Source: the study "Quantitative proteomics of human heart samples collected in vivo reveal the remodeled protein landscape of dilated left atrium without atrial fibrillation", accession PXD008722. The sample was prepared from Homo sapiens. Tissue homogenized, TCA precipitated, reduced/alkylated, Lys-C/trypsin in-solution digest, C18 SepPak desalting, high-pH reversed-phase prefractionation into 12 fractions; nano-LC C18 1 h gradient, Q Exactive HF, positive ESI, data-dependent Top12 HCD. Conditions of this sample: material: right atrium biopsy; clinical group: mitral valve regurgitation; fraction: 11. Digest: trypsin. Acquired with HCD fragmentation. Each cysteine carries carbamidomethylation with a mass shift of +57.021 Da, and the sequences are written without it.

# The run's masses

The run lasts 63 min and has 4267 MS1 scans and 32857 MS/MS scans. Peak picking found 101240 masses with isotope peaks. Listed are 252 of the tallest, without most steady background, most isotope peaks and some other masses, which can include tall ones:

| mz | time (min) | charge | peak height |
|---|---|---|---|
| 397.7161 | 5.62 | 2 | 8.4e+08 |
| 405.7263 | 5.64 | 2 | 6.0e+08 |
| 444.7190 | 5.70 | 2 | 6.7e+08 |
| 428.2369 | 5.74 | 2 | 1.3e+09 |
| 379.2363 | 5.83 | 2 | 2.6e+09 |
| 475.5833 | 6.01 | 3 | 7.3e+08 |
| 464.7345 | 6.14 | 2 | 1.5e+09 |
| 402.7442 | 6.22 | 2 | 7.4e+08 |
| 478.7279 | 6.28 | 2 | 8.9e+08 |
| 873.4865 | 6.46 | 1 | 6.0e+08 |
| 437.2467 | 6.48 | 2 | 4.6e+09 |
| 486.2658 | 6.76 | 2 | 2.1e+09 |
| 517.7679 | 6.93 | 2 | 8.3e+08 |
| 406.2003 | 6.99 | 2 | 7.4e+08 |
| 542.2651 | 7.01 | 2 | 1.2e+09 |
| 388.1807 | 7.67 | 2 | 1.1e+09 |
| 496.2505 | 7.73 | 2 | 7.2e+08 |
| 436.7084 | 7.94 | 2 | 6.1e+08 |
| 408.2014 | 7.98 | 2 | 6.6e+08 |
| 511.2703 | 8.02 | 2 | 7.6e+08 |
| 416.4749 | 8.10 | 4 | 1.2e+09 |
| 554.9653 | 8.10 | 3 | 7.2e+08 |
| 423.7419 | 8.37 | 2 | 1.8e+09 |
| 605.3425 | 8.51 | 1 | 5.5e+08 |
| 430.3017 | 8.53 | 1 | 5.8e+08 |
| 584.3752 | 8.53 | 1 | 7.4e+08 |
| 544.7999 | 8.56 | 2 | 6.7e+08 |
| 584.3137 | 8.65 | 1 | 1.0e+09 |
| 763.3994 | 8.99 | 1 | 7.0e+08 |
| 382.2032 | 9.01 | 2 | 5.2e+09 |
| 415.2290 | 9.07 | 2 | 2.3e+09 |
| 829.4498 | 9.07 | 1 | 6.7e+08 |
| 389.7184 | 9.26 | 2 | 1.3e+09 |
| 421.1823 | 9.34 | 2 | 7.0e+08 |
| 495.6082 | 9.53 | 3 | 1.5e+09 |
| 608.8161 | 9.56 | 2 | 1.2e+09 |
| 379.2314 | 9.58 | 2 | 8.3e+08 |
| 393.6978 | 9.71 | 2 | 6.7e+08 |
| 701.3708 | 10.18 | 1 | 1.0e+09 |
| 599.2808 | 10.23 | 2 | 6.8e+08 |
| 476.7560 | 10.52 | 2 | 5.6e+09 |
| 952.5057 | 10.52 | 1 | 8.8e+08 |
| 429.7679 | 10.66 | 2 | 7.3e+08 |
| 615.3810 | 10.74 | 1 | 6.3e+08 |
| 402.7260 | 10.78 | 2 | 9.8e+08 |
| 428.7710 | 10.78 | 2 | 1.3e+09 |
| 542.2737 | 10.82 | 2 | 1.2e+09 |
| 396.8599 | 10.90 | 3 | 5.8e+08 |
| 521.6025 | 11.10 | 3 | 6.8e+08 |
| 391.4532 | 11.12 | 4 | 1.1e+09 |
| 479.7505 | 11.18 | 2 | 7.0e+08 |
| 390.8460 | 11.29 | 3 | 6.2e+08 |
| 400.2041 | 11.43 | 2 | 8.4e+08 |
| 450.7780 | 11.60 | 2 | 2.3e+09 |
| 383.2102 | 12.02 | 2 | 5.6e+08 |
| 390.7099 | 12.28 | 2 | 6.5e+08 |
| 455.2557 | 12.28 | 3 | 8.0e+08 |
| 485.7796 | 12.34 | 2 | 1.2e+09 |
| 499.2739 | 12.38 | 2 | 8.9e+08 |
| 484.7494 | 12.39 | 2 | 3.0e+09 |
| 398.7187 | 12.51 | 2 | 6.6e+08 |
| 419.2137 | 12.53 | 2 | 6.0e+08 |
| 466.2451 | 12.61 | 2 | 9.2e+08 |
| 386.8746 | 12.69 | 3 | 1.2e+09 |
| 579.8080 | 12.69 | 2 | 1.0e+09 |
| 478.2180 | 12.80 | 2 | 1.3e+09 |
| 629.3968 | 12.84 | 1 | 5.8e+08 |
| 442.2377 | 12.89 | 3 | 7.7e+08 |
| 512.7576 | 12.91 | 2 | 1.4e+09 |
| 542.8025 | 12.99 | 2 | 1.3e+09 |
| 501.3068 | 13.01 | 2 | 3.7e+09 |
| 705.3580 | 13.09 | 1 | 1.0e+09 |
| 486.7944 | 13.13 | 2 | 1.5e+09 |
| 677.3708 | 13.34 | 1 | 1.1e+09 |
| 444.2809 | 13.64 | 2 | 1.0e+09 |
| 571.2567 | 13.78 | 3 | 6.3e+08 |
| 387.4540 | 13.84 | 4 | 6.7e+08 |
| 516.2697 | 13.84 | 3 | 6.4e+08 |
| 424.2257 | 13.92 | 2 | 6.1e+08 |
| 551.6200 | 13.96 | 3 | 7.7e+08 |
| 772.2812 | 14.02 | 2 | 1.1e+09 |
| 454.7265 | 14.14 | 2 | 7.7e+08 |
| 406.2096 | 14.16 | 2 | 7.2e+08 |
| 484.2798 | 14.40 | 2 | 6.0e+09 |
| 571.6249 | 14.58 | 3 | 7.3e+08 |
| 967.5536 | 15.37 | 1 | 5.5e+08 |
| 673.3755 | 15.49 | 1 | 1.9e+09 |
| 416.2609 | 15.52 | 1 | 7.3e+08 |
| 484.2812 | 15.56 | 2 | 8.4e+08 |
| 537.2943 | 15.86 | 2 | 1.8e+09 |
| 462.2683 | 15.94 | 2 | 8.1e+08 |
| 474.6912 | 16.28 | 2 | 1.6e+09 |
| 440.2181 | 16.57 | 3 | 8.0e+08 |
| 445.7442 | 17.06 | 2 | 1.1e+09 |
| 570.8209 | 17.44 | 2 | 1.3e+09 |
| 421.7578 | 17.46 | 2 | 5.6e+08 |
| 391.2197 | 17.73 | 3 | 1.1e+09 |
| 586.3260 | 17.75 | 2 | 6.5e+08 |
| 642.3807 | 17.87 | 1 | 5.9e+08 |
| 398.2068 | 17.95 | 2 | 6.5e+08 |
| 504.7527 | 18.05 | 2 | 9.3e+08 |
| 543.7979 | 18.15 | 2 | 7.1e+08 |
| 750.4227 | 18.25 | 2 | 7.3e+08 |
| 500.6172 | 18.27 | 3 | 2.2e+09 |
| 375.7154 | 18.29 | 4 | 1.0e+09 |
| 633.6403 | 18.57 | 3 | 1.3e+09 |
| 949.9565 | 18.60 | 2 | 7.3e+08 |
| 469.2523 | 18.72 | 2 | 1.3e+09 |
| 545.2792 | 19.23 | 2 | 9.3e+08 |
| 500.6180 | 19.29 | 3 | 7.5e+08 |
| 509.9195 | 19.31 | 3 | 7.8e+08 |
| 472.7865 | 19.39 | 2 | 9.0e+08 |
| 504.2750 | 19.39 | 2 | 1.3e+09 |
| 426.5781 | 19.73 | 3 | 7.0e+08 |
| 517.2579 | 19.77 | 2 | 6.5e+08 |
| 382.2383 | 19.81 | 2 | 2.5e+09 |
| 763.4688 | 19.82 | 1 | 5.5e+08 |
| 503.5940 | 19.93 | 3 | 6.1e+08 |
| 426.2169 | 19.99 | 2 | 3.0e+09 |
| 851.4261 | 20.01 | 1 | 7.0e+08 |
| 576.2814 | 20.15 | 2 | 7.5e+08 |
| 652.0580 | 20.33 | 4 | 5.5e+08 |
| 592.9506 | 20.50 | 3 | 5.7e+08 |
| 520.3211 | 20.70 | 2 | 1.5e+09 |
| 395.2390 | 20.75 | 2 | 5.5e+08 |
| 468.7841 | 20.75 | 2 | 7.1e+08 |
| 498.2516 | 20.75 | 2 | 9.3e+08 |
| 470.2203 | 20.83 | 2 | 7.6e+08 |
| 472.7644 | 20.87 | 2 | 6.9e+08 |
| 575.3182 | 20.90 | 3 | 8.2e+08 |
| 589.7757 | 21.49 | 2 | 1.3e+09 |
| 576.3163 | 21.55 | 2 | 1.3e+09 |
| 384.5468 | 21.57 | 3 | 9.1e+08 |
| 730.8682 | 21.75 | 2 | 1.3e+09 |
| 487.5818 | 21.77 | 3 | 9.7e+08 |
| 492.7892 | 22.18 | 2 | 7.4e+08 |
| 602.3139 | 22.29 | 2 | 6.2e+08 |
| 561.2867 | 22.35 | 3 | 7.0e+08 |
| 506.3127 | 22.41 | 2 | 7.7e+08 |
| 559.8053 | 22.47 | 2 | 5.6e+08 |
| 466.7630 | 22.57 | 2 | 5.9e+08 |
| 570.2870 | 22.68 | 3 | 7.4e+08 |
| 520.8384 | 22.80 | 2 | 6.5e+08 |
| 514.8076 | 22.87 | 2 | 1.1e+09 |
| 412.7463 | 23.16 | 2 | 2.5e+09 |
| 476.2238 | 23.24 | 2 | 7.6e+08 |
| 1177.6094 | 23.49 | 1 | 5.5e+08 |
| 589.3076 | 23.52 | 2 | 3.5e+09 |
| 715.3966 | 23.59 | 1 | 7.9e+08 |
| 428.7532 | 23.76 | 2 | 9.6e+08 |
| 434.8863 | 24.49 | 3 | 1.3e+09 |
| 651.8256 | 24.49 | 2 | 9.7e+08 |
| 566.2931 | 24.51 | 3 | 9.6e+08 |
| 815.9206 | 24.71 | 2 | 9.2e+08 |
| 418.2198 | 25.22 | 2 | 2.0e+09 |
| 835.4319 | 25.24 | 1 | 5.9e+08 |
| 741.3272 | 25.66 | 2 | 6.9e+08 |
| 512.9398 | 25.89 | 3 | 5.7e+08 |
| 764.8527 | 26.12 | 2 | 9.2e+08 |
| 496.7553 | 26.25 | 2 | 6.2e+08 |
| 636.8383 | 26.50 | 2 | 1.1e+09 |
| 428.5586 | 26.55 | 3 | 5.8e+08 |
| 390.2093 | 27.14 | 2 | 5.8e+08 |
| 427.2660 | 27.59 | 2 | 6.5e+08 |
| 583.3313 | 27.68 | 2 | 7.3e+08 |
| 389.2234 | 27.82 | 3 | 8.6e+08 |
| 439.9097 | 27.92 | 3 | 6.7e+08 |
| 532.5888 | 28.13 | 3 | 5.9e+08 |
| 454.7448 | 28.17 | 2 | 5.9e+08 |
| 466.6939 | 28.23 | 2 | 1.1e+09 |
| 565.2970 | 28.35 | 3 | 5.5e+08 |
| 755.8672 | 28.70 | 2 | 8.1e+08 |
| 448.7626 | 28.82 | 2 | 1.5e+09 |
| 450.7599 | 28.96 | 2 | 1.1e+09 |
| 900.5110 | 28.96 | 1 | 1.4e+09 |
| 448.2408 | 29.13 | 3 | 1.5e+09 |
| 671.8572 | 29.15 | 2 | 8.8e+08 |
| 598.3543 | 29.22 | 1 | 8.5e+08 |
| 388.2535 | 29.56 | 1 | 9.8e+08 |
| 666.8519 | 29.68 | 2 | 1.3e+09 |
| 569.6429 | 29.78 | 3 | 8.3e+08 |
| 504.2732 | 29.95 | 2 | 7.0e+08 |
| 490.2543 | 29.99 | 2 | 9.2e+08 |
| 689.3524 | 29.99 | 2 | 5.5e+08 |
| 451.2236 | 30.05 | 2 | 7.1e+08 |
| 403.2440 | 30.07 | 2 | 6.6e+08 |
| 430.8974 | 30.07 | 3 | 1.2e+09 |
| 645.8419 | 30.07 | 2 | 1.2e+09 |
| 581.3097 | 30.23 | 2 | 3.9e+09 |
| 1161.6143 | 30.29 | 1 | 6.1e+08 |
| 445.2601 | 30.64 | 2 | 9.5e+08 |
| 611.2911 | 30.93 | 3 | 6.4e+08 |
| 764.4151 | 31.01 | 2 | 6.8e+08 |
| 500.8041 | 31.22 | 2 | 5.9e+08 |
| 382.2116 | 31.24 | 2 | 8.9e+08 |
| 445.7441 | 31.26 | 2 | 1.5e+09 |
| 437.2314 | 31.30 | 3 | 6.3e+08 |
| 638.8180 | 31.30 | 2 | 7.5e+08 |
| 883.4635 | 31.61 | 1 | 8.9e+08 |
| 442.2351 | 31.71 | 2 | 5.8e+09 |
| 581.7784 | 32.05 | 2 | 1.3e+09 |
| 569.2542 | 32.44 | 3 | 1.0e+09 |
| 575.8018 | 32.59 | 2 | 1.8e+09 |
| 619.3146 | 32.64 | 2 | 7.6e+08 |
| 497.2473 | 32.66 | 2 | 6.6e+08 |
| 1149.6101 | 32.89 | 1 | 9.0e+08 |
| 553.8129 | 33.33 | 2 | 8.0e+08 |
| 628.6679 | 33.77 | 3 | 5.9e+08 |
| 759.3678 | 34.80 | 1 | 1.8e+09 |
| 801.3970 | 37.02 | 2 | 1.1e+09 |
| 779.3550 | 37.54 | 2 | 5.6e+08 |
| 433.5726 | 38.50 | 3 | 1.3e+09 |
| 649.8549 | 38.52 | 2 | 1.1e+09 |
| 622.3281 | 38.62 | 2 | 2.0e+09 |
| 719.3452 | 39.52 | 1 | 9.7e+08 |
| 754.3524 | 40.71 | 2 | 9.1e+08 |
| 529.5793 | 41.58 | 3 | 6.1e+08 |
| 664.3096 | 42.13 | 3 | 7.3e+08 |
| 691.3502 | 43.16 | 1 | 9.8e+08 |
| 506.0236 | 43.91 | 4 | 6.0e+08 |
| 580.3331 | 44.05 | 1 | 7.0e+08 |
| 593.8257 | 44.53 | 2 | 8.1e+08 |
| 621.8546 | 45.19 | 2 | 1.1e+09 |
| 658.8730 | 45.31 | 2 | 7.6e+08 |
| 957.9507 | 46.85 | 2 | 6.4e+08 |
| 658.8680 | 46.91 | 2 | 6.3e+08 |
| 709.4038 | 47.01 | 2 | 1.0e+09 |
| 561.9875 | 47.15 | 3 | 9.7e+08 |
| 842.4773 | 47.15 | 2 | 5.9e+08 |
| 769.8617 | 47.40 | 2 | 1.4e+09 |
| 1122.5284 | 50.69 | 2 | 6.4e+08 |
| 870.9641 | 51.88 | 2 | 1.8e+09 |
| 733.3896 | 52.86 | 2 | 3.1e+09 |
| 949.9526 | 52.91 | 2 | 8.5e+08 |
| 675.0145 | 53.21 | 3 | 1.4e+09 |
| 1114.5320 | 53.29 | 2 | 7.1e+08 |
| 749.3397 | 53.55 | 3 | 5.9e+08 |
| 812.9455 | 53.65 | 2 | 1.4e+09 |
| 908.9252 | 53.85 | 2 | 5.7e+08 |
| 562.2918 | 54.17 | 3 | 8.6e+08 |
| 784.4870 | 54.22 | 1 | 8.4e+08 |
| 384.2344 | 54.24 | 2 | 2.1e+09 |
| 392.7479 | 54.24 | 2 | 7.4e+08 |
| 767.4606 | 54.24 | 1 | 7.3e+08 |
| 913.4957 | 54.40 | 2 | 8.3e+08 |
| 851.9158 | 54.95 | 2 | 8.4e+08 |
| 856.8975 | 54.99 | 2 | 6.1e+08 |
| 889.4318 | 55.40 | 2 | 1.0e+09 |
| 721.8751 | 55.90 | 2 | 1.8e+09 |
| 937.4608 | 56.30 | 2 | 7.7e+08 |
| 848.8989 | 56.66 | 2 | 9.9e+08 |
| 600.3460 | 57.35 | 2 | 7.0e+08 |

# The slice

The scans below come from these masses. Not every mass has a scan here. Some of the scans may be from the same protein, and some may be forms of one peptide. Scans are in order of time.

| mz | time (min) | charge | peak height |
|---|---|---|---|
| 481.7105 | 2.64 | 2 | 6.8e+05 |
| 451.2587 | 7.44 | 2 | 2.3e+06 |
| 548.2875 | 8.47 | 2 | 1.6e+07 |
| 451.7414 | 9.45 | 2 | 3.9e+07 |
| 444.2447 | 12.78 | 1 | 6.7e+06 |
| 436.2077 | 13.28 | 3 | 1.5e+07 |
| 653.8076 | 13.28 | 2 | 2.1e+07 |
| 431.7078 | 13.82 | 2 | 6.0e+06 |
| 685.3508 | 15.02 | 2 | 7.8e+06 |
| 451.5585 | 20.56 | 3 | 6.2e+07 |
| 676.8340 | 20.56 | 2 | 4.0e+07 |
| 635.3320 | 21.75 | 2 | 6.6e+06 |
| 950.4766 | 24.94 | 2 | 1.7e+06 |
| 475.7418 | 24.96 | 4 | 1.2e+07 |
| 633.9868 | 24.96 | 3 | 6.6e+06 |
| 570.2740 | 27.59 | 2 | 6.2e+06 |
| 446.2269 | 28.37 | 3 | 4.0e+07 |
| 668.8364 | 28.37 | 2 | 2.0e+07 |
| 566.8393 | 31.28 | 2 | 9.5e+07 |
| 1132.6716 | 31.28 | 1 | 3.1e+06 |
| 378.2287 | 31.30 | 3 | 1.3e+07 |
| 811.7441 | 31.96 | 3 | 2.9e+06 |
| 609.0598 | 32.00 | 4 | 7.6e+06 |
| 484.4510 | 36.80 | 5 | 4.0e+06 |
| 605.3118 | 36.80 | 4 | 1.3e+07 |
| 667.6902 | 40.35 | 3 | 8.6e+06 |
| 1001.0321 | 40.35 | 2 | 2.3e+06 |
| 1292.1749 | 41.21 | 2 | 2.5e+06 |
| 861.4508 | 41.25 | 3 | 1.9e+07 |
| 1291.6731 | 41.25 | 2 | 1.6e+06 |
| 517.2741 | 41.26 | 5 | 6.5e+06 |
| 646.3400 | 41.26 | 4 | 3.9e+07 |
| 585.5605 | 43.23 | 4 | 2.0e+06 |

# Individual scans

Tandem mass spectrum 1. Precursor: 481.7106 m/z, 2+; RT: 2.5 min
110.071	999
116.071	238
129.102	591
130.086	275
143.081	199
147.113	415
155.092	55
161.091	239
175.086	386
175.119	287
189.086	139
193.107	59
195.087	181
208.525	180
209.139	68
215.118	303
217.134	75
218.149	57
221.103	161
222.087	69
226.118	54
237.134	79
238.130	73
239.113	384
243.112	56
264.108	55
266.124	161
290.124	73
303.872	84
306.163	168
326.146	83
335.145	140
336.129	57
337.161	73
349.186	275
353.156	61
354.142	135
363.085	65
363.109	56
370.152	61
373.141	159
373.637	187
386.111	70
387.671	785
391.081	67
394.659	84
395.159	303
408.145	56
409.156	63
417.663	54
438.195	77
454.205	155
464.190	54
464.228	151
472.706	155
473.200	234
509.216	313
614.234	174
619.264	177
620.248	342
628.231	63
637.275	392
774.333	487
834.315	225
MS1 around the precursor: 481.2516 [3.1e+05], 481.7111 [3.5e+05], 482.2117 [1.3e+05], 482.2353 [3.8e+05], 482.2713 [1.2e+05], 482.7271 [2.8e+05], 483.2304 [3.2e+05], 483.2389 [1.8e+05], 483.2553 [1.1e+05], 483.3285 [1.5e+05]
Candidate sequences:
  STHQCW[Oxidation]K, probability 90%
Fragment matches:
immonium H 110.071
y1-H2O 129.102
y1-NH3 130.086
y1 147.113
a2 161.091
b2 189.086
int. TH-H2O 221.103
int. HQ-CO 238.130
int. TH 239.113
int. HQ 266.124
b3 326.146
y2 349.186
int. CW[Oxidation] 363.109
y5^2+ 387.671
y6^2+ 438.195
b4 454.205
prec-H2O^2+ 472.706
prec-NH3^2+ 473.200
y3 509.216
b5 614.234
y4-H2O 619.264
y4-NH3 620.248
int. HQCW[Oxidation] 628.231
y4 637.275
y5 774.333

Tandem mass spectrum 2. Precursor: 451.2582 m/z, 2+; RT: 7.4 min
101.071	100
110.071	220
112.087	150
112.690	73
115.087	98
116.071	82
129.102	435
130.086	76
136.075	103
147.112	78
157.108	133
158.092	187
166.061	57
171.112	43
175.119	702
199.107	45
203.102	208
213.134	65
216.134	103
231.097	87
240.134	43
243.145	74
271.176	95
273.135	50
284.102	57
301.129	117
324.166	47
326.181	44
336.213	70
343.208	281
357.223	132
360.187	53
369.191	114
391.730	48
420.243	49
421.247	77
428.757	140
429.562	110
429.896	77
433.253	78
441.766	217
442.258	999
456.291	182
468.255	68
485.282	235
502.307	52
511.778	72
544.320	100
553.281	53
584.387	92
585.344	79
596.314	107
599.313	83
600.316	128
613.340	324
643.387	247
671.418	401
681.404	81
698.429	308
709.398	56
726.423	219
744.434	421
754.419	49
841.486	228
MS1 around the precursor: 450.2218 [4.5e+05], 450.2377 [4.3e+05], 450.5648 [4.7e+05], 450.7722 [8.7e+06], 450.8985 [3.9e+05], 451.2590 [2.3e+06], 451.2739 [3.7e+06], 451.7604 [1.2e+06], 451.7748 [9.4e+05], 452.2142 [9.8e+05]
Candidate sequences:
  TESKIPAR, probability 99%
Fragment matches:
immonium R-NH3 112.087
y1-H2O 157.108
y1-NH3 158.092
y1 175.119
a2 203.102
b2 231.097
y3-NH3 326.181
y6^2+ 336.213
y3 343.208
y7-H2O^2+ 391.730
y4 456.291
y5 584.387
y6 671.418
Further peaks fit a co-eluting peptide: RTVQQLR, 2+, precursor 450.77. Ions: b3 357.223, b4 485.282, y4 544.320, b5 613.340, y5 643.387, b6 726.423, y6 744.434

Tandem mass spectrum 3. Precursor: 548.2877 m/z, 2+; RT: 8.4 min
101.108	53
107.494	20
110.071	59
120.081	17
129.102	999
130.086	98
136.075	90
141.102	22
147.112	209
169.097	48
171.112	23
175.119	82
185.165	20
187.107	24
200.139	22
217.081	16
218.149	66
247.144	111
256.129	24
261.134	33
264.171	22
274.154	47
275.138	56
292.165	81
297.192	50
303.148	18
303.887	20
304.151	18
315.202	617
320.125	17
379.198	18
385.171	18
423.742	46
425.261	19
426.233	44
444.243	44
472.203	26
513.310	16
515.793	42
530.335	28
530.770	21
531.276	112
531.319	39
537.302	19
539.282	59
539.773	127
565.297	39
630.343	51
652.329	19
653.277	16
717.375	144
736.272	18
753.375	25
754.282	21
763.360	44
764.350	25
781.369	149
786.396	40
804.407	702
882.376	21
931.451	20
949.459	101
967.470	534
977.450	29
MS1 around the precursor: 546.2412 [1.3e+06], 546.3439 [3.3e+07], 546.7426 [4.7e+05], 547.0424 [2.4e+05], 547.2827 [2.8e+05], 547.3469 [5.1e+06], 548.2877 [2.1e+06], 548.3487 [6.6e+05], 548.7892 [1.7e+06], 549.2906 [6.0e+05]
Candidate sequences:
  KYSSVSEPAK, probability 99%
Fragment matches:
a1 101.108
y1-H2O 129.102
y1-NH3 130.086
immonium Y 136.075
int. PA-CO 141.102
y1 147.112
int. PA 169.097
int. SV 187.107
y2-H2O 200.139
int. SE 217.081
y2 218.149
a2 264.171
b2-H2O 274.154
b2-NH3 275.138
b2 292.165
y3-H2O 297.192
y3 315.202
b3 379.198
int. SEPA 385.171
y4-H2O 426.233
y4 444.243
y5 531.276
a5 537.302
prec-H2O^2+ 539.282
prec-NH3^2+ 539.773
b5 565.297
y6 630.343
b6 652.329
y7 717.375
a7 753.375
b7-H2O 763.360
b7-NH3 764.350
b7 781.369
y8-H2O 786.396
y8 804.407
b9-H2O 931.451
b9 949.459
y9 967.470

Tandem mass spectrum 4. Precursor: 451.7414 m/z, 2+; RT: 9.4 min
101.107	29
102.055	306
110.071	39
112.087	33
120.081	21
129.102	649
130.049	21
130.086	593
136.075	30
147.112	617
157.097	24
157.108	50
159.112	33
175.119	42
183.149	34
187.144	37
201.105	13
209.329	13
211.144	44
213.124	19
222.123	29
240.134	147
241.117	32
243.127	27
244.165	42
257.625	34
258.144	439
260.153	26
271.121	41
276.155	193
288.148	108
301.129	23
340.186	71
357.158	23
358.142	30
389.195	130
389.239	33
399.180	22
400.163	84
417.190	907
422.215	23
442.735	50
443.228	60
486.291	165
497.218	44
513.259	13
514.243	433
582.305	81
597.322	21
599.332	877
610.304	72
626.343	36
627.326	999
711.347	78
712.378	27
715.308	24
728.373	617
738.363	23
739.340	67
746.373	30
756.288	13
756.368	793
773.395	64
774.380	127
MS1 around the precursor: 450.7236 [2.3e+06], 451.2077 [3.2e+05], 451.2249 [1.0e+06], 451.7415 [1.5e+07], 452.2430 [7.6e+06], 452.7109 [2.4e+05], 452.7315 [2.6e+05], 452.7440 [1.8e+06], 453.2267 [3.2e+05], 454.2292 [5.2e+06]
Candidate sequences:
  RMEPLEK, probability 99%
Fragment matches:
immonium K 101.107
immonium E 102.055
immonium R-NH3 112.087
y1-H2O 129.102
y1-NH3 130.086
y1 147.112
int. PL-CO 183.149
int. PL 211.144
b4^2+ 257.625
y2-H2O 258.144
a2 260.153
b2-NH3 271.121
y2 276.155
b2 288.148
int. EPL 340.186
int. MEP 358.142
a3 389.195
y3 389.239
b3-H2O 399.180
b3-NH3 400.163
b3 417.190
prec-H2O^2+ 442.735
prec-NH3^2+ 443.228
y4 486.291
b4-NH3 497.218
b4 514.243
y5-H2O 597.322
a5 599.332
b5-NH3 610.304
b5 627.326
a6 728.373
b6-H2O 738.363
b6-NH3 739.340
y6 746.373
b6 756.368

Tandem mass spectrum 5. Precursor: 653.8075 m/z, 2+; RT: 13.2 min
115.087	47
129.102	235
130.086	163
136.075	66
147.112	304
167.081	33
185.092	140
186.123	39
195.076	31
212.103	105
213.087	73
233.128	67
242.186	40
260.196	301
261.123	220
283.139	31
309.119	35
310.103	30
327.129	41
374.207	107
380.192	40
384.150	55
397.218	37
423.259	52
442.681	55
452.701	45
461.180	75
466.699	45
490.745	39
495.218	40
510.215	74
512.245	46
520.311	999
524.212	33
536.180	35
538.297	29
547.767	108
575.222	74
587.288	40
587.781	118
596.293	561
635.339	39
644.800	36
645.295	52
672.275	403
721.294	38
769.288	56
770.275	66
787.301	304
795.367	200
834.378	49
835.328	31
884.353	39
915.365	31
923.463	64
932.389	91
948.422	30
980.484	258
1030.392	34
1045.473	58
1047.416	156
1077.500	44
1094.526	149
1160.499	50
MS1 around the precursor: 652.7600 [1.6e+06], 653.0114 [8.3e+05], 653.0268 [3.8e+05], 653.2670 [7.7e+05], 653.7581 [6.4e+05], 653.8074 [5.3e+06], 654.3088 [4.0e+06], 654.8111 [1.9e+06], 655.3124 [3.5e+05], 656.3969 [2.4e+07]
Candidate sequences:
  DPNGKCDPYIK, probability 99%
Fragment matches:
y1-H2O 129.102
y1-NH3 130.086
immonium Y 136.075
y1 147.112
a2 185.092
int. GK 186.123
b2-H2O 195.076
int. PN 212.103
b2 213.087
int. PY-CO 233.128
y2-H2O 242.186
y2 260.196
int. PY 261.123
b3-H2O 309.119
b3-NH3 310.103
b3 327.129
int. PYI 374.207
b4 384.150
int. PNGK 397.218
y3 423.259
b8^2+ 442.681
int. GKCD 461.180
y8^2+ 490.745
b5-NH3 495.218
b5 512.245
y4 520.311
b9^2+ 524.212
int. CDPY 536.180
y9^2+ 547.767
y10-H2O^2+ 587.288
y10-NH3^2+ 587.781
y10^2+ 596.293
y5 635.339
prec-H2O^2+ 644.800
prec-NH3^2+ 645.295
b6 672.275
b7-H2O 769.288
b7-NH3 770.275
b7 787.301
y6 795.367
b8 884.353
y7 923.463
y8 980.484
b9-NH3 1030.392
b9 1047.416
y9-NH3 1077.500
y9 1094.526
b10 1160.499

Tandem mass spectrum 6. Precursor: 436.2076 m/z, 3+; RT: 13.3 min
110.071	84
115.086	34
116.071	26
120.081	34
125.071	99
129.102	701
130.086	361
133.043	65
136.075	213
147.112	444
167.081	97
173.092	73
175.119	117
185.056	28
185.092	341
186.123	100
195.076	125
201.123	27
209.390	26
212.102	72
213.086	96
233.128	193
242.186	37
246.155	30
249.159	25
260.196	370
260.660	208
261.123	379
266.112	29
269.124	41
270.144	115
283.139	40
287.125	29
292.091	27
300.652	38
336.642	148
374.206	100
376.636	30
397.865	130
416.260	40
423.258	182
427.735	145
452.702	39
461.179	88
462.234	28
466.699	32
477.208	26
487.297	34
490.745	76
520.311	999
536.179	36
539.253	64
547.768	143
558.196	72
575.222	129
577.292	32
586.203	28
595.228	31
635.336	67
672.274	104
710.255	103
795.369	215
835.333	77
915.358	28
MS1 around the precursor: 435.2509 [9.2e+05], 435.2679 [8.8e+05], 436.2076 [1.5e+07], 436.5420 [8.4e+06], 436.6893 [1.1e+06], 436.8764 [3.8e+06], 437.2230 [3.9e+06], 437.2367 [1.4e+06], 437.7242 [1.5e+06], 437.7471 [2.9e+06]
Same neutral mass as scan 5, in a different charge state and at about the same time. Shared peaks include scan 5's y1, y2, y3, y4, y5, y6, y8^2+ and y9^2+.
Candidate sequences:
  DPNGKCDPYIK, probability 99%
Fragment matches:
y1-H2O 129.102
y1-NH3 130.086
immonium C(cam) 133.043
immonium Y 136.075
y1 147.112
a2 185.092
int. GK 186.123
b2-H2O 195.076
int. PN 212.102
b2 213.086
int. PY-CO 233.128
y2-H2O 242.186
y2 260.196
y4^2+ 260.660
int. PY 261.123
int. PNG 269.124
b6^2+ 336.642
int. PYI 374.206
y10^3+ 397.865
y3 423.258
int. GKCD 461.179
y7^2+ 462.234
y8^2+ 490.745
y4 520.311
int. CDPY 536.179
y9-NH3^2+ 539.253
y9^2+ 547.768
y5 635.336
b6 672.274
y6 795.369

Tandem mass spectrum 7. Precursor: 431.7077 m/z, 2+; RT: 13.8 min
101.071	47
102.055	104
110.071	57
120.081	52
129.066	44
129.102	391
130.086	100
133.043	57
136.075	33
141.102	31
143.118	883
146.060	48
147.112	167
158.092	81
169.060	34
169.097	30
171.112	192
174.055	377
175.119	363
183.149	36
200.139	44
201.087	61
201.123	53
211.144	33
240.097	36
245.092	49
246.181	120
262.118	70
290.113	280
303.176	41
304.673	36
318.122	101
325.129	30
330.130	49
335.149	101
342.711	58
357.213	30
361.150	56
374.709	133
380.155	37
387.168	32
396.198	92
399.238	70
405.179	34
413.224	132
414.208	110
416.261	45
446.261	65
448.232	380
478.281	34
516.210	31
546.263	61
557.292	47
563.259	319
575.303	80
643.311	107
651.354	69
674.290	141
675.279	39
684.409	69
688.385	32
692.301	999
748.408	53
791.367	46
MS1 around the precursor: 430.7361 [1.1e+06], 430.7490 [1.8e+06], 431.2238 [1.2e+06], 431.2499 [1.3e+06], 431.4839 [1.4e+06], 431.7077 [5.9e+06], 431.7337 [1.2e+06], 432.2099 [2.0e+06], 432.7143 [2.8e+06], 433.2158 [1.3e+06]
Candidate sequences:
  AVEDLCR, probability 99%
Fragment matches:
immonium E 102.055
immonium C(cam) 133.043
a2 143.118
y1-NH3 158.092
b2 171.112
y1 175.119
y2-NH3 318.122
y2 335.149
y3 448.232
y4 563.259
y5-H2O 674.290
y5-NH3 675.279
y5 692.301
y6 791.367

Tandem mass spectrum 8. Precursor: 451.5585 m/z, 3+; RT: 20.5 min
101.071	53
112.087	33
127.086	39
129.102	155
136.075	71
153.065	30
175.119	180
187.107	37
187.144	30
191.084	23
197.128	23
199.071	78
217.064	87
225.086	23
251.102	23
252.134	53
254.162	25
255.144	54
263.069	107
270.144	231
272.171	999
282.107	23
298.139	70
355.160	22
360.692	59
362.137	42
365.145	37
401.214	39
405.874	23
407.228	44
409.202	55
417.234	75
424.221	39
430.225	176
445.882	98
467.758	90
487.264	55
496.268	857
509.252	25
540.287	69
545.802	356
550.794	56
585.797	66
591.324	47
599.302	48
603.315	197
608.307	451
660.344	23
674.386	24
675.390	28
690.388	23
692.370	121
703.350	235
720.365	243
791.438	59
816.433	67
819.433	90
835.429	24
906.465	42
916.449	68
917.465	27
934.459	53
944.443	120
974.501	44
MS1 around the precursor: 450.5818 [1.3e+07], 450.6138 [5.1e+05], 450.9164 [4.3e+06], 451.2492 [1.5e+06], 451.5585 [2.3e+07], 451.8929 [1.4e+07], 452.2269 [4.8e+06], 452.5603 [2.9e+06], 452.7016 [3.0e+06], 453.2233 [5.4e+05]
Candidate sequences:
  M[Oxidation]DVGTIYREPR, probability 99%
Fragment matches:
immonium R-NH3 112.087
immonium Y 136.075
y1 175.119
b2-CH4SO 199.071
y2-H2O 254.162
y2-NH3 255.144
b2 263.069
y2 272.171
b3-CH4SO 298.139
b4-CH4SO 355.160
y5^2+ 360.692
b3 362.137
y3 401.214
y6^2+ 417.234
prec-CH4SO^3+ 430.225
prec-NH3^3+ 445.882
y7^2+ 467.758
y8-H2O^2+ 487.264
y8^2+ 496.268
y4-NH3 540.287
y9^2+ 545.802
y10^2+ 603.315
y5-NH3 703.350
y6-NH3 816.433
y8-NH3 974.501

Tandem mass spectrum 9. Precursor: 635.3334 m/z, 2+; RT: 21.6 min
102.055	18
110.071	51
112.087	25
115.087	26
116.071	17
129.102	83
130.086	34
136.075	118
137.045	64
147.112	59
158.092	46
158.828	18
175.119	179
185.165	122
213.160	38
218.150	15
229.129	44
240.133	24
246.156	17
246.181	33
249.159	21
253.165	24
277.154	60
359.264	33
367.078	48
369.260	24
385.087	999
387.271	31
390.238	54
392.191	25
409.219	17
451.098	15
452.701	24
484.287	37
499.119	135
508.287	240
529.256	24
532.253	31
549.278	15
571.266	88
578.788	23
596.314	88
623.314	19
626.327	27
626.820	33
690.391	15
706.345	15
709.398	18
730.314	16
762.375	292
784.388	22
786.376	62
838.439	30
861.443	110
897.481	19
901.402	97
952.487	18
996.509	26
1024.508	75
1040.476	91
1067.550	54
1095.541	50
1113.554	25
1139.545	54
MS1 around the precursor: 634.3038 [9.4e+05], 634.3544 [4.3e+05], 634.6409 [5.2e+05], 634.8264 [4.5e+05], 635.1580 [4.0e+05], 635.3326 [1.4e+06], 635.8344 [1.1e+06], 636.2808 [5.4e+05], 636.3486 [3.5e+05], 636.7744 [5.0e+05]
Candidate sequences:
  IVRDYDVYAR, probability 99%
Fragment matches:
immonium R-NH3 112.087
immonium Y 136.075
y1-NH3 158.092
y1 175.119
a2 185.165
b2 213.160
y2-NH3 229.129
y2 246.156
b3 369.260
y3-NH3 392.191
y3 409.219
b4 484.287
y4 508.287
y8^2+ 529.256
y9^2+ 578.788
y5 623.314
prec-H2O^2+ 626.327
prec-NH3^2+ 626.820
b6 762.375
y6 786.376
b7 861.443
y7 901.402
a8 996.509
b8 1024.508
y8-NH3 1040.476
a9 1067.550
b9 1095.541
y9-NH3 1139.545

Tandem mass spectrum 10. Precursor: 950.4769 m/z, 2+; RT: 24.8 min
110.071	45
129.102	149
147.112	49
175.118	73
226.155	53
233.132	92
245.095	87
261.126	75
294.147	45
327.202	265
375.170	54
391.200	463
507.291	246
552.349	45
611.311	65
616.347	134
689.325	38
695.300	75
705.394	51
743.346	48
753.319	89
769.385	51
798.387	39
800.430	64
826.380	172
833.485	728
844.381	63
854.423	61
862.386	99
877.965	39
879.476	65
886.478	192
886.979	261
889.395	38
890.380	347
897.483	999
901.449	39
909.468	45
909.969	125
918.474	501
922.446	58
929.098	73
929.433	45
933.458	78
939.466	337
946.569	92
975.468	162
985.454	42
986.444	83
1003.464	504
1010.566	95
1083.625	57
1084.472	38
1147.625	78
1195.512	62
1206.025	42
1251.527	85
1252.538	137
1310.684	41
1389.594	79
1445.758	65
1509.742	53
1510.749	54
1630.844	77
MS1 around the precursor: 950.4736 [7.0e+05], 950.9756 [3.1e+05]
Candidate sequences:
  M[Oxidation]LNTNYHLPPSPKPM[Oxidation]K, probability 99%
Fragment matches:
immonium H 110.071
y1-H2O 129.102
y1 147.112
a2 233.132
b2 261.126
y2 294.147
y3-CH4SO 327.202
b3 375.170
y3 391.200
int. PPSPK 507.291
y5-CH4SO 552.349
y5 616.347
b6-CH4SO 689.325
b6 753.319
y7 800.430
b7-CH4SO 826.380
y8-CH4SO 833.485
a7 862.386
y8-H2O 879.476
b7 890.380
y8 897.483
prec-CH4SO^2+ 918.474
b8-CH4SO 939.466
y9-CH4SO 946.569
a8 975.468
b8-H2O 985.454
b8-NH3 986.444
b8 1003.464
y9 1010.566
y10-CH4SO 1083.625
y10 1147.625
y11 1310.684
b13-CH4SO 1445.758
b13 1509.742
b13 M+1 1510.749

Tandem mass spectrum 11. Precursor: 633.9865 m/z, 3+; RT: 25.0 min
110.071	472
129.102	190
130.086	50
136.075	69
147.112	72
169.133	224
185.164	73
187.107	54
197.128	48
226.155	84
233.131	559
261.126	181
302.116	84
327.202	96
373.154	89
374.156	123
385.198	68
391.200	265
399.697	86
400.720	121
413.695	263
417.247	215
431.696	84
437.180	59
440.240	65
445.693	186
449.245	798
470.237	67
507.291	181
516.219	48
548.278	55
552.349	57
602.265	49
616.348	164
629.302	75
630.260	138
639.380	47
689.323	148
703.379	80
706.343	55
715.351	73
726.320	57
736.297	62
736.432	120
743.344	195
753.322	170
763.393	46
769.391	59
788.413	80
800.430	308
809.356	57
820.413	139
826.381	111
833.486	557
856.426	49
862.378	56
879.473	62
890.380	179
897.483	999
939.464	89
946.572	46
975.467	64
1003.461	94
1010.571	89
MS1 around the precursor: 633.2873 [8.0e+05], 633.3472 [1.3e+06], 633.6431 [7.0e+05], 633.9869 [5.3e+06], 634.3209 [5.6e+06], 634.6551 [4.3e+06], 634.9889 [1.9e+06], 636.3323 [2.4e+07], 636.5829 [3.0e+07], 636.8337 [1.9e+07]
The same neutral mass as scan 10, at another charge and at about the same time. Shared peaks include that scan's b7, b8, y1, y3, y5, y7, y8 and y9.
Candidate sequences:
  M[Oxidation]LNTNYHLPPSPKPM[Oxidation]K, probability 99%
Fragment matches:
immonium H 110.071
y1-H2O 129.102
y1-NH3 130.086
immonium Y 136.075
y1 147.112
b2-CH4SO 197.128
int. PK 226.155
a2 233.131
b2 261.126
y3-CH4SO 327.202
y3 391.200
y7^2+ 400.720
y8-CH4SO^2+ 417.247
b7-NH3^2+ 437.180
y8-H2O^2+ 440.240
b7^2+ 445.693
y8^2+ 449.245
int. PPSPK 507.291
int. TNYH 516.219
y5-CH4SO 552.349
y5 616.348
y6-CH4SO 639.380
b6-CH4SO 689.323
y6 703.379
b6-NH3 736.297
y7-CH4SO 736.432
b6 753.322
y13^2+ 763.393
y14-CH4SO^2+ 788.413
y7 800.430
y14^2+ 820.413
b7-CH4SO 826.381
y8-CH4SO 833.486
y8-H2O 879.473
b7 890.380
y8 897.483
b8-CH4SO 939.464
y9-CH4SO 946.572
a8 975.467
b8 1003.461
y9 1010.571

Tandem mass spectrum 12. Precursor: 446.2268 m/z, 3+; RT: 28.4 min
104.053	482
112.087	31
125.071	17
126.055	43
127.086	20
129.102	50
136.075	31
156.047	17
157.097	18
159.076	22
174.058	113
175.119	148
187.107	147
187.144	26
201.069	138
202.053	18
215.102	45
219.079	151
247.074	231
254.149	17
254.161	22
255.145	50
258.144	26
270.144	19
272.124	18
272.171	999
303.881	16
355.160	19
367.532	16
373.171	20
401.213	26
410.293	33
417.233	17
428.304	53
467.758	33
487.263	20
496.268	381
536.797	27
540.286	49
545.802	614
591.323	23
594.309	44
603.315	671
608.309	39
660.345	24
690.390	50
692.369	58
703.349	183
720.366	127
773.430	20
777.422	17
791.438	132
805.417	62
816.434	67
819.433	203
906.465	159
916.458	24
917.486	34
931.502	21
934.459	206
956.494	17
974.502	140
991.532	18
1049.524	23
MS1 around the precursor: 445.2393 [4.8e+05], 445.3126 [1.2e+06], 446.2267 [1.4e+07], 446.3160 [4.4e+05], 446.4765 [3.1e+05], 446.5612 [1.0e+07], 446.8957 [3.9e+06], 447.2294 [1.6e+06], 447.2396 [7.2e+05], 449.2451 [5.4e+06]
Against scan 8, the neutral mass is about 16.00 Da lighter. Shared peaks include that scan's y1, y2, y3, y6^2+, y7^2+, y8^2+, y9^2+ and y10^2+. Moved by the same mass: that scan's b2 to 247.074.
Candidate sequences:
  MDVGTIYREPR, probability 99%
Fragment matches:
immonium M 104.053
immonium R-NH3 112.087
int. VG-CO 129.102
immonium Y 136.075
int. VG 157.097
int. GT 159.076
y1 175.119
int. DV-CO 187.107
int. DV 215.102
a2 219.079
b2 247.074
y2-H2O 254.161
y2-NH3 255.145
int. VGT 258.144
int. DVG 272.124
y2 272.171
int. DVGT 373.171
y3 401.213
y6^2+ 417.233
y7^2+ 467.758
y8-H2O^2+ 487.263
y8^2+ 496.268
y9-H2O^2+ 536.797
y4-NH3 540.286
y9^2+ 545.802
y10-H2O^2+ 594.309
y10^2+ 603.315
y5-NH3 703.349
y6-NH3 816.434
y7-NH3 917.486
y8-NH3 974.502
y8 991.532

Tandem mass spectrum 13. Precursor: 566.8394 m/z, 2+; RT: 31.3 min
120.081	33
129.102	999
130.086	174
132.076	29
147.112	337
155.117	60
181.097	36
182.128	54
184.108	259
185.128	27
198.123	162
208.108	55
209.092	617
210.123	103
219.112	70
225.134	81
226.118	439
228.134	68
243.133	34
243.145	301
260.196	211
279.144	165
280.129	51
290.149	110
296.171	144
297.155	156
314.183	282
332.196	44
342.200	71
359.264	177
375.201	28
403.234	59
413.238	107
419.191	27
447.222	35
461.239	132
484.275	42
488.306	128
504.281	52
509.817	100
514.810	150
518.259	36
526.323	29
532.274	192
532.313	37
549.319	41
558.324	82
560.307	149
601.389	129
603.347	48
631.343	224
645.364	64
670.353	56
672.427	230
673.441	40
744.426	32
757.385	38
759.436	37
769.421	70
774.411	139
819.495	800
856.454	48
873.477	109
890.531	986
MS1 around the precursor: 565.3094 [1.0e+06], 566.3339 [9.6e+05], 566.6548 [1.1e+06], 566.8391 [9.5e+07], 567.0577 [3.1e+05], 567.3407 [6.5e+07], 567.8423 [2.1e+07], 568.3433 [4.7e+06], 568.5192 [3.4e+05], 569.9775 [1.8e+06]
Candidate sequences:
  NKAFALEVIK, probability 99%
Fragment matches:
immonium F 120.081
y1-H2O 129.102
y1-NH3 130.086
y1 147.112
int. AL 185.128
int. AF 219.112
b2-H2O 225.134
b2-NH3 226.118
int. LE 243.133
b2 243.145
y2 260.196
int. AFA 290.149
b3-H2O 296.171
b3-NH3 297.155
b3 314.183
int. FAL 332.196
int. LEV 342.200
y3 359.264
int. AFAL 403.234
int. ALEV 413.238
int. FALE 461.239
y4 488.306
y9^2+ 509.817
prec-NH3^2+ 558.324
y5 601.389
b6 645.364
y6 672.427
b7-NH3 757.385
b7 774.411
y7 819.495
b8-NH3 856.454
b8 873.477
y8 890.531

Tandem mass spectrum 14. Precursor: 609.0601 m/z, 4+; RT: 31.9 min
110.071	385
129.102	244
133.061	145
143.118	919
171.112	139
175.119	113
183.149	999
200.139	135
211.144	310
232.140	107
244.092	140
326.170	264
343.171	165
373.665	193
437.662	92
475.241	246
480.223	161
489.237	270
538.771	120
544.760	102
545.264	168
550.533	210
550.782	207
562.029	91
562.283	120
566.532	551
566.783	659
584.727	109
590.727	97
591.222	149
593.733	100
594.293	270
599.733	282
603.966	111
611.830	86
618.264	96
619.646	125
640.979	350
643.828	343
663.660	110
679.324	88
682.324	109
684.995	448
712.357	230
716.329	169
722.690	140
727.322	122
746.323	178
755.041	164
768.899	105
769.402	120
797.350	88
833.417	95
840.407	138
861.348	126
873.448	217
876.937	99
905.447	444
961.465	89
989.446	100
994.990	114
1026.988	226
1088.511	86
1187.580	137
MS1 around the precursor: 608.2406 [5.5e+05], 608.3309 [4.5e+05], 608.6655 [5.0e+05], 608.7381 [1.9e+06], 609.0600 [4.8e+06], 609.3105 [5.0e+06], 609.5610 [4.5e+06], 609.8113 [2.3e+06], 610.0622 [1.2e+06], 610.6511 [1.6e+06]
Candidate sequences:
  GIPLDQGSELHVVVKDHETM[Oxidation]GR, probability 99%
Fragment matches:
immonium H 110.071
a2 143.118
b2 171.112
y1 175.119
int. IP-CO 183.149
int. IP 211.144
y2 232.140
int. DQ 244.092
int. PLD 326.170
y6^2+ 373.665
y12^3+ 475.241
y4 480.223
y9^2+ 544.760
y5-CH4SO 545.264
y20^4+ 566.532
y20^4+ M+1 566.783
y10^2+ 594.293
y16^3+ 603.966
y11-CH4SO^2+ 611.830
y11^2+ 643.828
y6-CH4SO 682.324
y18^3+ 684.995
y12^2+ 712.357
y19^3+ 722.690
y6 746.323
y20^3+ 755.041
y13^2+ 768.899
y13^2+ M+1 769.402
y7-CH4SO 797.350
y14^2+ 833.417
y7 861.348
y16-CH4SO^2+ 873.448
y15^2+ 876.937
y16^2+ 905.447
y8 989.446
y18-CH4SO^2+ 994.990
y18^2+ 1026.988
y9 1088.511
y10 1187.580

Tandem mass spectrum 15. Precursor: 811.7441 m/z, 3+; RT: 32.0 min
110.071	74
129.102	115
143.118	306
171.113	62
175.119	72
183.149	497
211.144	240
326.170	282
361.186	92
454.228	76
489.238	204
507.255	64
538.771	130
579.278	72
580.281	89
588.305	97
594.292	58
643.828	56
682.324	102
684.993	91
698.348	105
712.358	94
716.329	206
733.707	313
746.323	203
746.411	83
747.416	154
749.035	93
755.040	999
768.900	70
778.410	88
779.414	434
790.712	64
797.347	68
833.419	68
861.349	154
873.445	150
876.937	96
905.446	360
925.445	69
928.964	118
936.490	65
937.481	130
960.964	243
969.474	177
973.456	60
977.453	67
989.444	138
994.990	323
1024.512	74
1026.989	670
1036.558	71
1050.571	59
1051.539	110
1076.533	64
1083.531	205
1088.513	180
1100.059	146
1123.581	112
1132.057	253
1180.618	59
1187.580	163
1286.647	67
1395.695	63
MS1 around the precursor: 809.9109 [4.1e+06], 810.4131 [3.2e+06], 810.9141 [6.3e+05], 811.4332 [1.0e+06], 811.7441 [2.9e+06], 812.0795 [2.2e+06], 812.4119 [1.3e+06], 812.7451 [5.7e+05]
Same neutral mass as scan 14, in a different charge state and at about the same time. The peaks in common include scan 14's y11^2+, y12^2+, y13^2+, y14^2+, y15^2+, y16^2+, y18^2+ and y20^3+.
Candidate sequences:
  GIPLDQGSELHVVVKDHETM[Oxidation]GR, probability 99%
Fragment matches:
immonium H 110.071
a2 143.118
b2 171.113
y1 175.119
int. PLD 326.170
int. PLDQ 454.228
y10^2+ 594.292
y11^2+ 643.828
y6-CH4SO 682.324
y12^2+ 712.358
y6 746.323
y20^3+ 755.040
y13^2+ 768.900
y7-CH4SO 797.347
y14^2+ 833.419
y7 861.349
y16-CH4SO^2+ 873.445
y15^2+ 876.937
y16^2+ 905.446
y8-CH4SO 925.445
y17-CH4SO^2+ 937.481
y17-NH3^2+ 960.964
y17^2+ 969.474
y8 989.444
y18-CH4SO^2+ 994.990
y9-CH4SO 1024.512
y18^2+ 1026.989
y19^2+ 1083.531
y9 1088.513
y20-CH4SO^2+ 1100.059
y10-CH4SO 1123.581
y20^2+ 1132.057
y10 1187.580
y11 1286.647

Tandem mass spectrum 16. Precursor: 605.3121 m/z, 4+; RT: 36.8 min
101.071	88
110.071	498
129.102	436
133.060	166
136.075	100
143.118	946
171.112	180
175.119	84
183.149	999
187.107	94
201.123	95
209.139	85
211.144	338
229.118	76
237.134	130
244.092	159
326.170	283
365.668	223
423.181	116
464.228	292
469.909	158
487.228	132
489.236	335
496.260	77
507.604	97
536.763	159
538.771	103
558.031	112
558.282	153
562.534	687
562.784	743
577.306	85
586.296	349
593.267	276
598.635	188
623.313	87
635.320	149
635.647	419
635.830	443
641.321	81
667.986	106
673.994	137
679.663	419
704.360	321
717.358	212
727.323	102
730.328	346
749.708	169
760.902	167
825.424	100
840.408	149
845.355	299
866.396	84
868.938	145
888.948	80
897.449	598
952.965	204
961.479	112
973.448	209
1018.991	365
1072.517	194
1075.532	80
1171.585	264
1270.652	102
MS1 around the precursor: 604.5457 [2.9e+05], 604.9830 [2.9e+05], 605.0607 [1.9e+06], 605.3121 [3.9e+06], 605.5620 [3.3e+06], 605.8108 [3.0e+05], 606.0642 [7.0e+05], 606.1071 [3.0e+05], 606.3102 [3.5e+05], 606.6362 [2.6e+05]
Candidate sequences:
  GIPLDQGSELHVVVKDHETMGR via the M+1 peak, probability 99%
Fragment matches:
immonium Q 101.071
immonium H 110.071
a2 143.118
b2 171.112
y1 175.119
int. IP-CO 183.149
int. LD-CO 201.123
int. HV-CO 209.139
int. IP 211.144
int. LD 229.118
int. HV 237.134
int. DQ 244.092
int. PLD 326.170
y6^2+ 365.668
y7^2+ 423.181
y4 464.228
y12^3+ 469.909
y8^2+ 487.228
y13^3+ 507.604
y9^2+ 536.763
y20^4+ 562.534
y20^4+ M+1 562.784
y10^2+ 586.296
y5 593.267
y16^3+ 598.635
y11^2+ 635.830
y17^3+ 641.321
y18^3+ 679.663
y12^2+ 704.360
y19^3+ 717.358
y6 730.328
y20^3+ 749.708
y13^2+ 760.902
y14^2+ 825.424
y7 845.355
y15^2+ 868.938
y17-NH3^2+ 952.965
y17^2+ 961.479
y8 973.448
y18^2+ 1018.991
y9 1072.517
y19^2+ 1075.532
y10 1171.585
y11 1270.652

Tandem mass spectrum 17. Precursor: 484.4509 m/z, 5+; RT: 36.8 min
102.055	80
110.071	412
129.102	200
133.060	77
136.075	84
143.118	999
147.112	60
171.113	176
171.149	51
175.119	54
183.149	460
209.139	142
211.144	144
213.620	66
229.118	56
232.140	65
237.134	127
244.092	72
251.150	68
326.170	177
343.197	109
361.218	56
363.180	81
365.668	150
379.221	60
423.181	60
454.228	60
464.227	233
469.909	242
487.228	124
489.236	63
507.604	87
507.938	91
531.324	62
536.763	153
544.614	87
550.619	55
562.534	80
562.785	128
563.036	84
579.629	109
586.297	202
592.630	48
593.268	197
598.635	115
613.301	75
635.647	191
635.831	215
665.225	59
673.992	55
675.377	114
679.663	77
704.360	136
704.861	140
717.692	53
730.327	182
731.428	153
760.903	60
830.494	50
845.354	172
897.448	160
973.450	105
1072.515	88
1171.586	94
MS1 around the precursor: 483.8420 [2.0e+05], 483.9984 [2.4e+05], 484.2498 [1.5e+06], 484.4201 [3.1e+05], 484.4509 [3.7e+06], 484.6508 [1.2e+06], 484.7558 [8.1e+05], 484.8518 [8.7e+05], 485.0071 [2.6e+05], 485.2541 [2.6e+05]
Candidate sequences:
  GIPLDQGSELHVVVKDHETMGR via the M+1 peak, probability 99%
Fragment matches:
immonium E 102.055
immonium H 110.071
a2 143.118
b2 171.113
y1 175.119
int. IP-CO 183.149
int. HV-CO 209.139
int. IP 211.144
int. LD 229.118
y2 232.140
int. HV 237.134
int. DQ 244.092
int. LH 251.150
int. PLD 326.170
int. VKD 343.197
y3 363.180
y6^2+ 365.668
y7^2+ 423.181
int. PLDQ 454.228
y4 464.227
y12^3+ 469.909
y8^2+ 487.228
y13^3+ 507.604
y13^3+ M+1 507.938
y9^2+ 536.763
y14^3+ 550.619
y15^3+ 579.629
y10^2+ 586.297
y5 593.268
y16^3+ 598.635
y11^2+ 635.831
y18^3+ 679.663
y12^2+ 704.360
y12^2+ M+1 704.861
y6 730.327
y13^2+ 760.903
y7 845.354
y8 973.450
y9 1072.515
y10 1171.586

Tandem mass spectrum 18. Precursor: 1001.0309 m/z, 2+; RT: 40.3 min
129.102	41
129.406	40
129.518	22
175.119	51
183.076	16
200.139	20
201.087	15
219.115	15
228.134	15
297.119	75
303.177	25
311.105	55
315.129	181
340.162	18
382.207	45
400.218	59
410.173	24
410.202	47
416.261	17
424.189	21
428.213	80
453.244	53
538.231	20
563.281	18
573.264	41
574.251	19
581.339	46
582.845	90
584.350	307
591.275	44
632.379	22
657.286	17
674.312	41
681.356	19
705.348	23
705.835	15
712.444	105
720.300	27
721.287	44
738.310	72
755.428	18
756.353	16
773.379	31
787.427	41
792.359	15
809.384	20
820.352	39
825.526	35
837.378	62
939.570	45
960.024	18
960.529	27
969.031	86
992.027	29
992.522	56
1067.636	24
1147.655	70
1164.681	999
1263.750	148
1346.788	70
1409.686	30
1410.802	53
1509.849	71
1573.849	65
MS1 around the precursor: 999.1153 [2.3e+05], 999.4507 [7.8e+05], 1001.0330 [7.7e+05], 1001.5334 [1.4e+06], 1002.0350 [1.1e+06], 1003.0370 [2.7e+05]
Candidate sequences:
  EANIYM[Oxidation]VPQNIKPALQR, probability 99%
Fragment matches:
y1 175.119
b2-H2O 183.076
int. NI-CO 200.139
b2 201.087
int. NI 228.134
b3-H2O 297.119
y2 303.177
int. YM[Oxidation] 311.105
b3 315.129
int. PQN 340.162
a4 400.218
int. YM[Oxidation]V 410.173
b4-H2O 410.202
y3 416.261
int. IYM[Oxidation] 424.189
b4 428.213
int. PQNI 453.244
int. NIYM[Oxidation] 538.231
a5 563.281
b5-H2O 573.264
b5-NH3 574.251
int. PQNIK 581.339
y10^2+ 582.845
y5 584.350
b5 591.275
y11^2+ 632.379
b6-CH4SO 674.312
y6 712.444
b6-H2O 720.300
b6-NH3 721.287
b6 738.310
y13-CH4SO^2+ 755.428
b7-CH4SO 773.379
y13^2+ 787.427
a7 809.384
b7-NH3 820.352
y7 825.526
b7 837.378
y8 939.570
prec-CH4SO^2+ 969.031
prec-H2O^2+ 992.027
prec-NH3^2+ 992.522
y9 1067.636
y10-NH3 1147.655
y10 1164.681
y11 1263.750
y12-CH4SO 1346.788
y13-CH4SO 1509.849
y13 1573.849

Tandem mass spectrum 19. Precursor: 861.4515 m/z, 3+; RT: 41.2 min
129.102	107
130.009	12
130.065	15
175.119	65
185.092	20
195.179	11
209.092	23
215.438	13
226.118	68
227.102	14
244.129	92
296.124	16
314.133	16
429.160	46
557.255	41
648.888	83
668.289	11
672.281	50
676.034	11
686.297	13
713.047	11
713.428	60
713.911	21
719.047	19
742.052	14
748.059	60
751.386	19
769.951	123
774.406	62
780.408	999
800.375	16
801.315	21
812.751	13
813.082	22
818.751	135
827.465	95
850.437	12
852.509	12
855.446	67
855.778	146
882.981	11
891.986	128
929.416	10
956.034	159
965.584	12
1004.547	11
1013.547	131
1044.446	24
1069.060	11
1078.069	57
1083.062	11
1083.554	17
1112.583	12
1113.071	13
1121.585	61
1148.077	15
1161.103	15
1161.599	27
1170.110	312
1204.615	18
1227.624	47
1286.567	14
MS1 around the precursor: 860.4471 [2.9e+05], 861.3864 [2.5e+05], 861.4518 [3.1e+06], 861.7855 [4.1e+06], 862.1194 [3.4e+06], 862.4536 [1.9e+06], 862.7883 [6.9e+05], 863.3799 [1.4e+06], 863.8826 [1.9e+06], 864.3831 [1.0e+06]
Candidate sequences:
  KDPSEDKEDIESNLLRPTGVALR, probability 99%
Fragment matches:
y1 175.119
int. PS 185.092
b2-H2O 226.118
b2-NH3 227.102
b2 244.129
int. PSE-H2O 296.124
int. PSE 314.133
int. DPSE 429.160
b5 557.255
y12^2+ 648.888
b6 672.281
int. PSEDKE 686.297
y7 713.428
y20^3+ 748.059
y14^2+ 769.951
y21^3+ 780.408
b7 800.375
y22^3+ 818.751
y15^2+ 827.465
y8-NH3 852.509
prec-H2O^3+ 855.446
prec-NH3^3+ 855.778
y16-H2O^2+ 882.981
y16^2+ 891.986
b8 929.416
y17^2+ 956.034
y9-NH3 965.584
y18-H2O^2+ 1004.547
y18^2+ 1013.547
b9 1044.446
y19-H2O^2+ 1069.060
y19^2+ 1078.069
y20-H2O^2+ 1112.583
y20-NH3^2+ 1113.071
y20^2+ 1121.585
b21^2+ 1148.077
y21-H2O^2+ 1161.103
y21-NH3^2+ 1161.599
y21^2+ 1170.110
b22^2+ 1204.615
y22^2+ 1227.624
b11 1286.567

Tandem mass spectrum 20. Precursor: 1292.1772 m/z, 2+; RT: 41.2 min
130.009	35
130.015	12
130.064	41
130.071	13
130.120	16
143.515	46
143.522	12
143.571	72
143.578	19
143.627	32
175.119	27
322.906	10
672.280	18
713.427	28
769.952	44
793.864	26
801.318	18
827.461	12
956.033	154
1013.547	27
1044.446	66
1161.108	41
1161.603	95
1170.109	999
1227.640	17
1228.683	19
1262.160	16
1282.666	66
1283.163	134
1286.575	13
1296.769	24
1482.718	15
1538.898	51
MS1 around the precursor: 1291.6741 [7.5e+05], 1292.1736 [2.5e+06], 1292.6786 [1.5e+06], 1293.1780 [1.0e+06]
Candidate sequences:
  KDPSEDKEDIESNLLRPTGVALR via the M+1 peak, probability 90%
Fragment matches:
y1 175.119
b6 672.280
y7 713.427
y14^2+ 769.952
y15^2+ 827.461
y17^2+ 956.033
y18^2+ 1013.547
b9 1044.446
y21-H2O^2+ 1161.108
y21-NH3^2+ 1161.603
y21^2+ 1170.109
prec-H2O^2+ 1282.666
prec-NH3^2+ 1283.163
b11 1286.575
y12 1296.769
y14 1538.898

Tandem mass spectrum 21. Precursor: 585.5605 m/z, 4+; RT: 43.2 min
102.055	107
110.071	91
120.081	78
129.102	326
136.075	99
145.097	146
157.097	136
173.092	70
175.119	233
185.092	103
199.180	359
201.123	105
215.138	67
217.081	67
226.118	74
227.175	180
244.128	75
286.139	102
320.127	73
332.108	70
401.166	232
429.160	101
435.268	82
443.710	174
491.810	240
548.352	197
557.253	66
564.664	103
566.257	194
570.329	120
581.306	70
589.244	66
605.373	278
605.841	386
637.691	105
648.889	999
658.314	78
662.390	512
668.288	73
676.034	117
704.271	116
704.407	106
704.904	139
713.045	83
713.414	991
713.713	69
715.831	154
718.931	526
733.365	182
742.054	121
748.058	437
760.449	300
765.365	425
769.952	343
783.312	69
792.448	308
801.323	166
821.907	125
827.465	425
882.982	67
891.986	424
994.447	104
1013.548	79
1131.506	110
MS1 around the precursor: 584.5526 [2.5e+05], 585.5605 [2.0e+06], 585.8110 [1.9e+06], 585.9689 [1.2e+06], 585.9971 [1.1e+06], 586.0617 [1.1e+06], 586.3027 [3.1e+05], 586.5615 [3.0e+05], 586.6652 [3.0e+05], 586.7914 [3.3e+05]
Compared with scan 19, the neutral mass is about 243.12 Da lighter. Shared peaks include scan 19's y1, y12^2+, y14^2+, y15^2+, y16^2+, y18^2+ and y20^3+. Moved by the same mass: scan 19's b6 to 429.160 (b4 here), b7 to 557.253 (b5 here), b9 to 801.323 (b7 here).
Candidate sequences:
  PSEDKEDIESNLLRPTGVALR, probability 99%
Fragment matches:
immonium E 102.055
a2 157.097
y1 175.119
b2 185.092
int. LL-CO 199.180
int. SE 217.081
int. LL 227.175
int. DK 244.128
a3 286.139
int. SED 332.108
b7^2+ 401.166
b4 429.160
y8^2+ 435.268
y9^2+ 491.810
y10^2+ 548.352
b5 557.253
prec-NH3^4+ 581.306
y11^2+ 605.373
y17^3+ 637.691
y12^2+ 648.889
b6-H2O 668.288
y18^3+ 676.034
y13-H2O^2+ 704.407
y13-H2O^2+ M+1 704.904
y13^2+ 713.414
y20^3+ 748.058
y14^2+ 769.952
b7-H2O 783.312
b7 801.323
y15^2+ 827.465
y16-H2O^2+ 882.982
y16^2+ 891.986
y18^2+ 1013.548

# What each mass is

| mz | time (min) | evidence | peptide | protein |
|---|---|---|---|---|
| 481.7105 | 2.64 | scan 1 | STHQCW[Oxidation]K | PPA2 |
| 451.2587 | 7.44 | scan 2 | TESKIPAR | DYSF |
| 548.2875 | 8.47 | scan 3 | KYSSVSEPAK | PLAA |
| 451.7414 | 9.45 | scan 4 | RMEPLEK | DYSF |
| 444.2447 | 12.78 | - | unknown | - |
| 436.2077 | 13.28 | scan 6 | DPNGKCDPYIK | DYSF |
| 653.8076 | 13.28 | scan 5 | DPNGKCDPYIK | DYSF |
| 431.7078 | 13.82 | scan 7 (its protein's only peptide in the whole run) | AVEDLCR | MYCBP2 (rests on one peptide) |
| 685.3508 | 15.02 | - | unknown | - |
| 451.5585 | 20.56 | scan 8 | M[Oxidation]DVGTIYREPR | DYSF |
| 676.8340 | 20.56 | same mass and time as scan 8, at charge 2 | M[Oxidation]DVGTIYREPR | DYSF |
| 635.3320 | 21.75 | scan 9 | IVRDYDVYAR | PCYT1A (or a close relative) |
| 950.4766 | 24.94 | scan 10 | M[Oxidation]LNTNYHLPPSPKPM[Oxidation]K | MT-ATP8 |
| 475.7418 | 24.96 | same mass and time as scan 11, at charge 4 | M[Oxidation]LNTNYHLPPSPKPM[Oxidation]K | MT-ATP8 |
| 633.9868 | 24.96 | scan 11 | M[Oxidation]LNTNYHLPPSPKPM[Oxidation]K | MT-ATP8 |
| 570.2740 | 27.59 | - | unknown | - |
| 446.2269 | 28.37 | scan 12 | MDVGTIYREPR | DYSF |
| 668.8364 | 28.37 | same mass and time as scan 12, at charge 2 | MDVGTIYREPR | DYSF |
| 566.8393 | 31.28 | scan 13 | NKAFALEVIK | PPA2 |
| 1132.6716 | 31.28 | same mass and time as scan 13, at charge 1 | NKAFALEVIK | PPA2 |
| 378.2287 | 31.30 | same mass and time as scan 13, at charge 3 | NKAFALEVIK | PPA2 |
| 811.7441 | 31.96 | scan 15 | GIPLDQGSELHVVVKDHETM[Oxidation]GR | DYSF |
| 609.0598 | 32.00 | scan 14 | GIPLDQGSELHVVVKDHETM[Oxidation]GR | DYSF |
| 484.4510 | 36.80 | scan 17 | GIPLDQGSELHVVVKDHETMGR via the M+1 peak | DYSF |
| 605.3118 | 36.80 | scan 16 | GIPLDQGSELHVVVKDHETMGR via the M+1 peak | DYSF |
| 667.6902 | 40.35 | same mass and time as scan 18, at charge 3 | EANIYM[Oxidation]VPQNIKPALQR | DYSF |
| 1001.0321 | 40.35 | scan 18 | EANIYM[Oxidation]VPQNIKPALQR | DYSF |
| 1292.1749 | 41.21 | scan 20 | KDPSEDKEDIESNLLRPTGVALR via the M+1 peak | DYSF |
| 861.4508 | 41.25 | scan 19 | KDPSEDKEDIESNLLRPTGVALR | DYSF |
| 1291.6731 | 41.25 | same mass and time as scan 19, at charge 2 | KDPSEDKEDIESNLLRPTGVALR | DYSF |
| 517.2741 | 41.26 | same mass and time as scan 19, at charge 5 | KDPSEDKEDIESNLLRPTGVALR | DYSF |
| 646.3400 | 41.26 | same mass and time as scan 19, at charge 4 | KDPSEDKEDIESNLLRPTGVALR | DYSF |
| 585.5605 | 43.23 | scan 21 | PSEDKEDIESNLLRPTGVALR | DYSF |

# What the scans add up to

- Scans 1 and 13: 2 peptides of Inorganic pyrophosphatase 2, mitochondrial (PPA2, Q9H2U2). These scans cover residues 260-276 of its 334 residues.
- Scans 2, 4, 5, 6, 8, 12, 14, 15, 16, 17, 18, 19, 20 and 21: 8 peptides of Dysferlin (DYSF, O75923). These scans cover residues 56-77, 303-313, 355-377, 1097-1103, 1315-1331, 1594-1604 and 1898-1905 of its 2080 residues.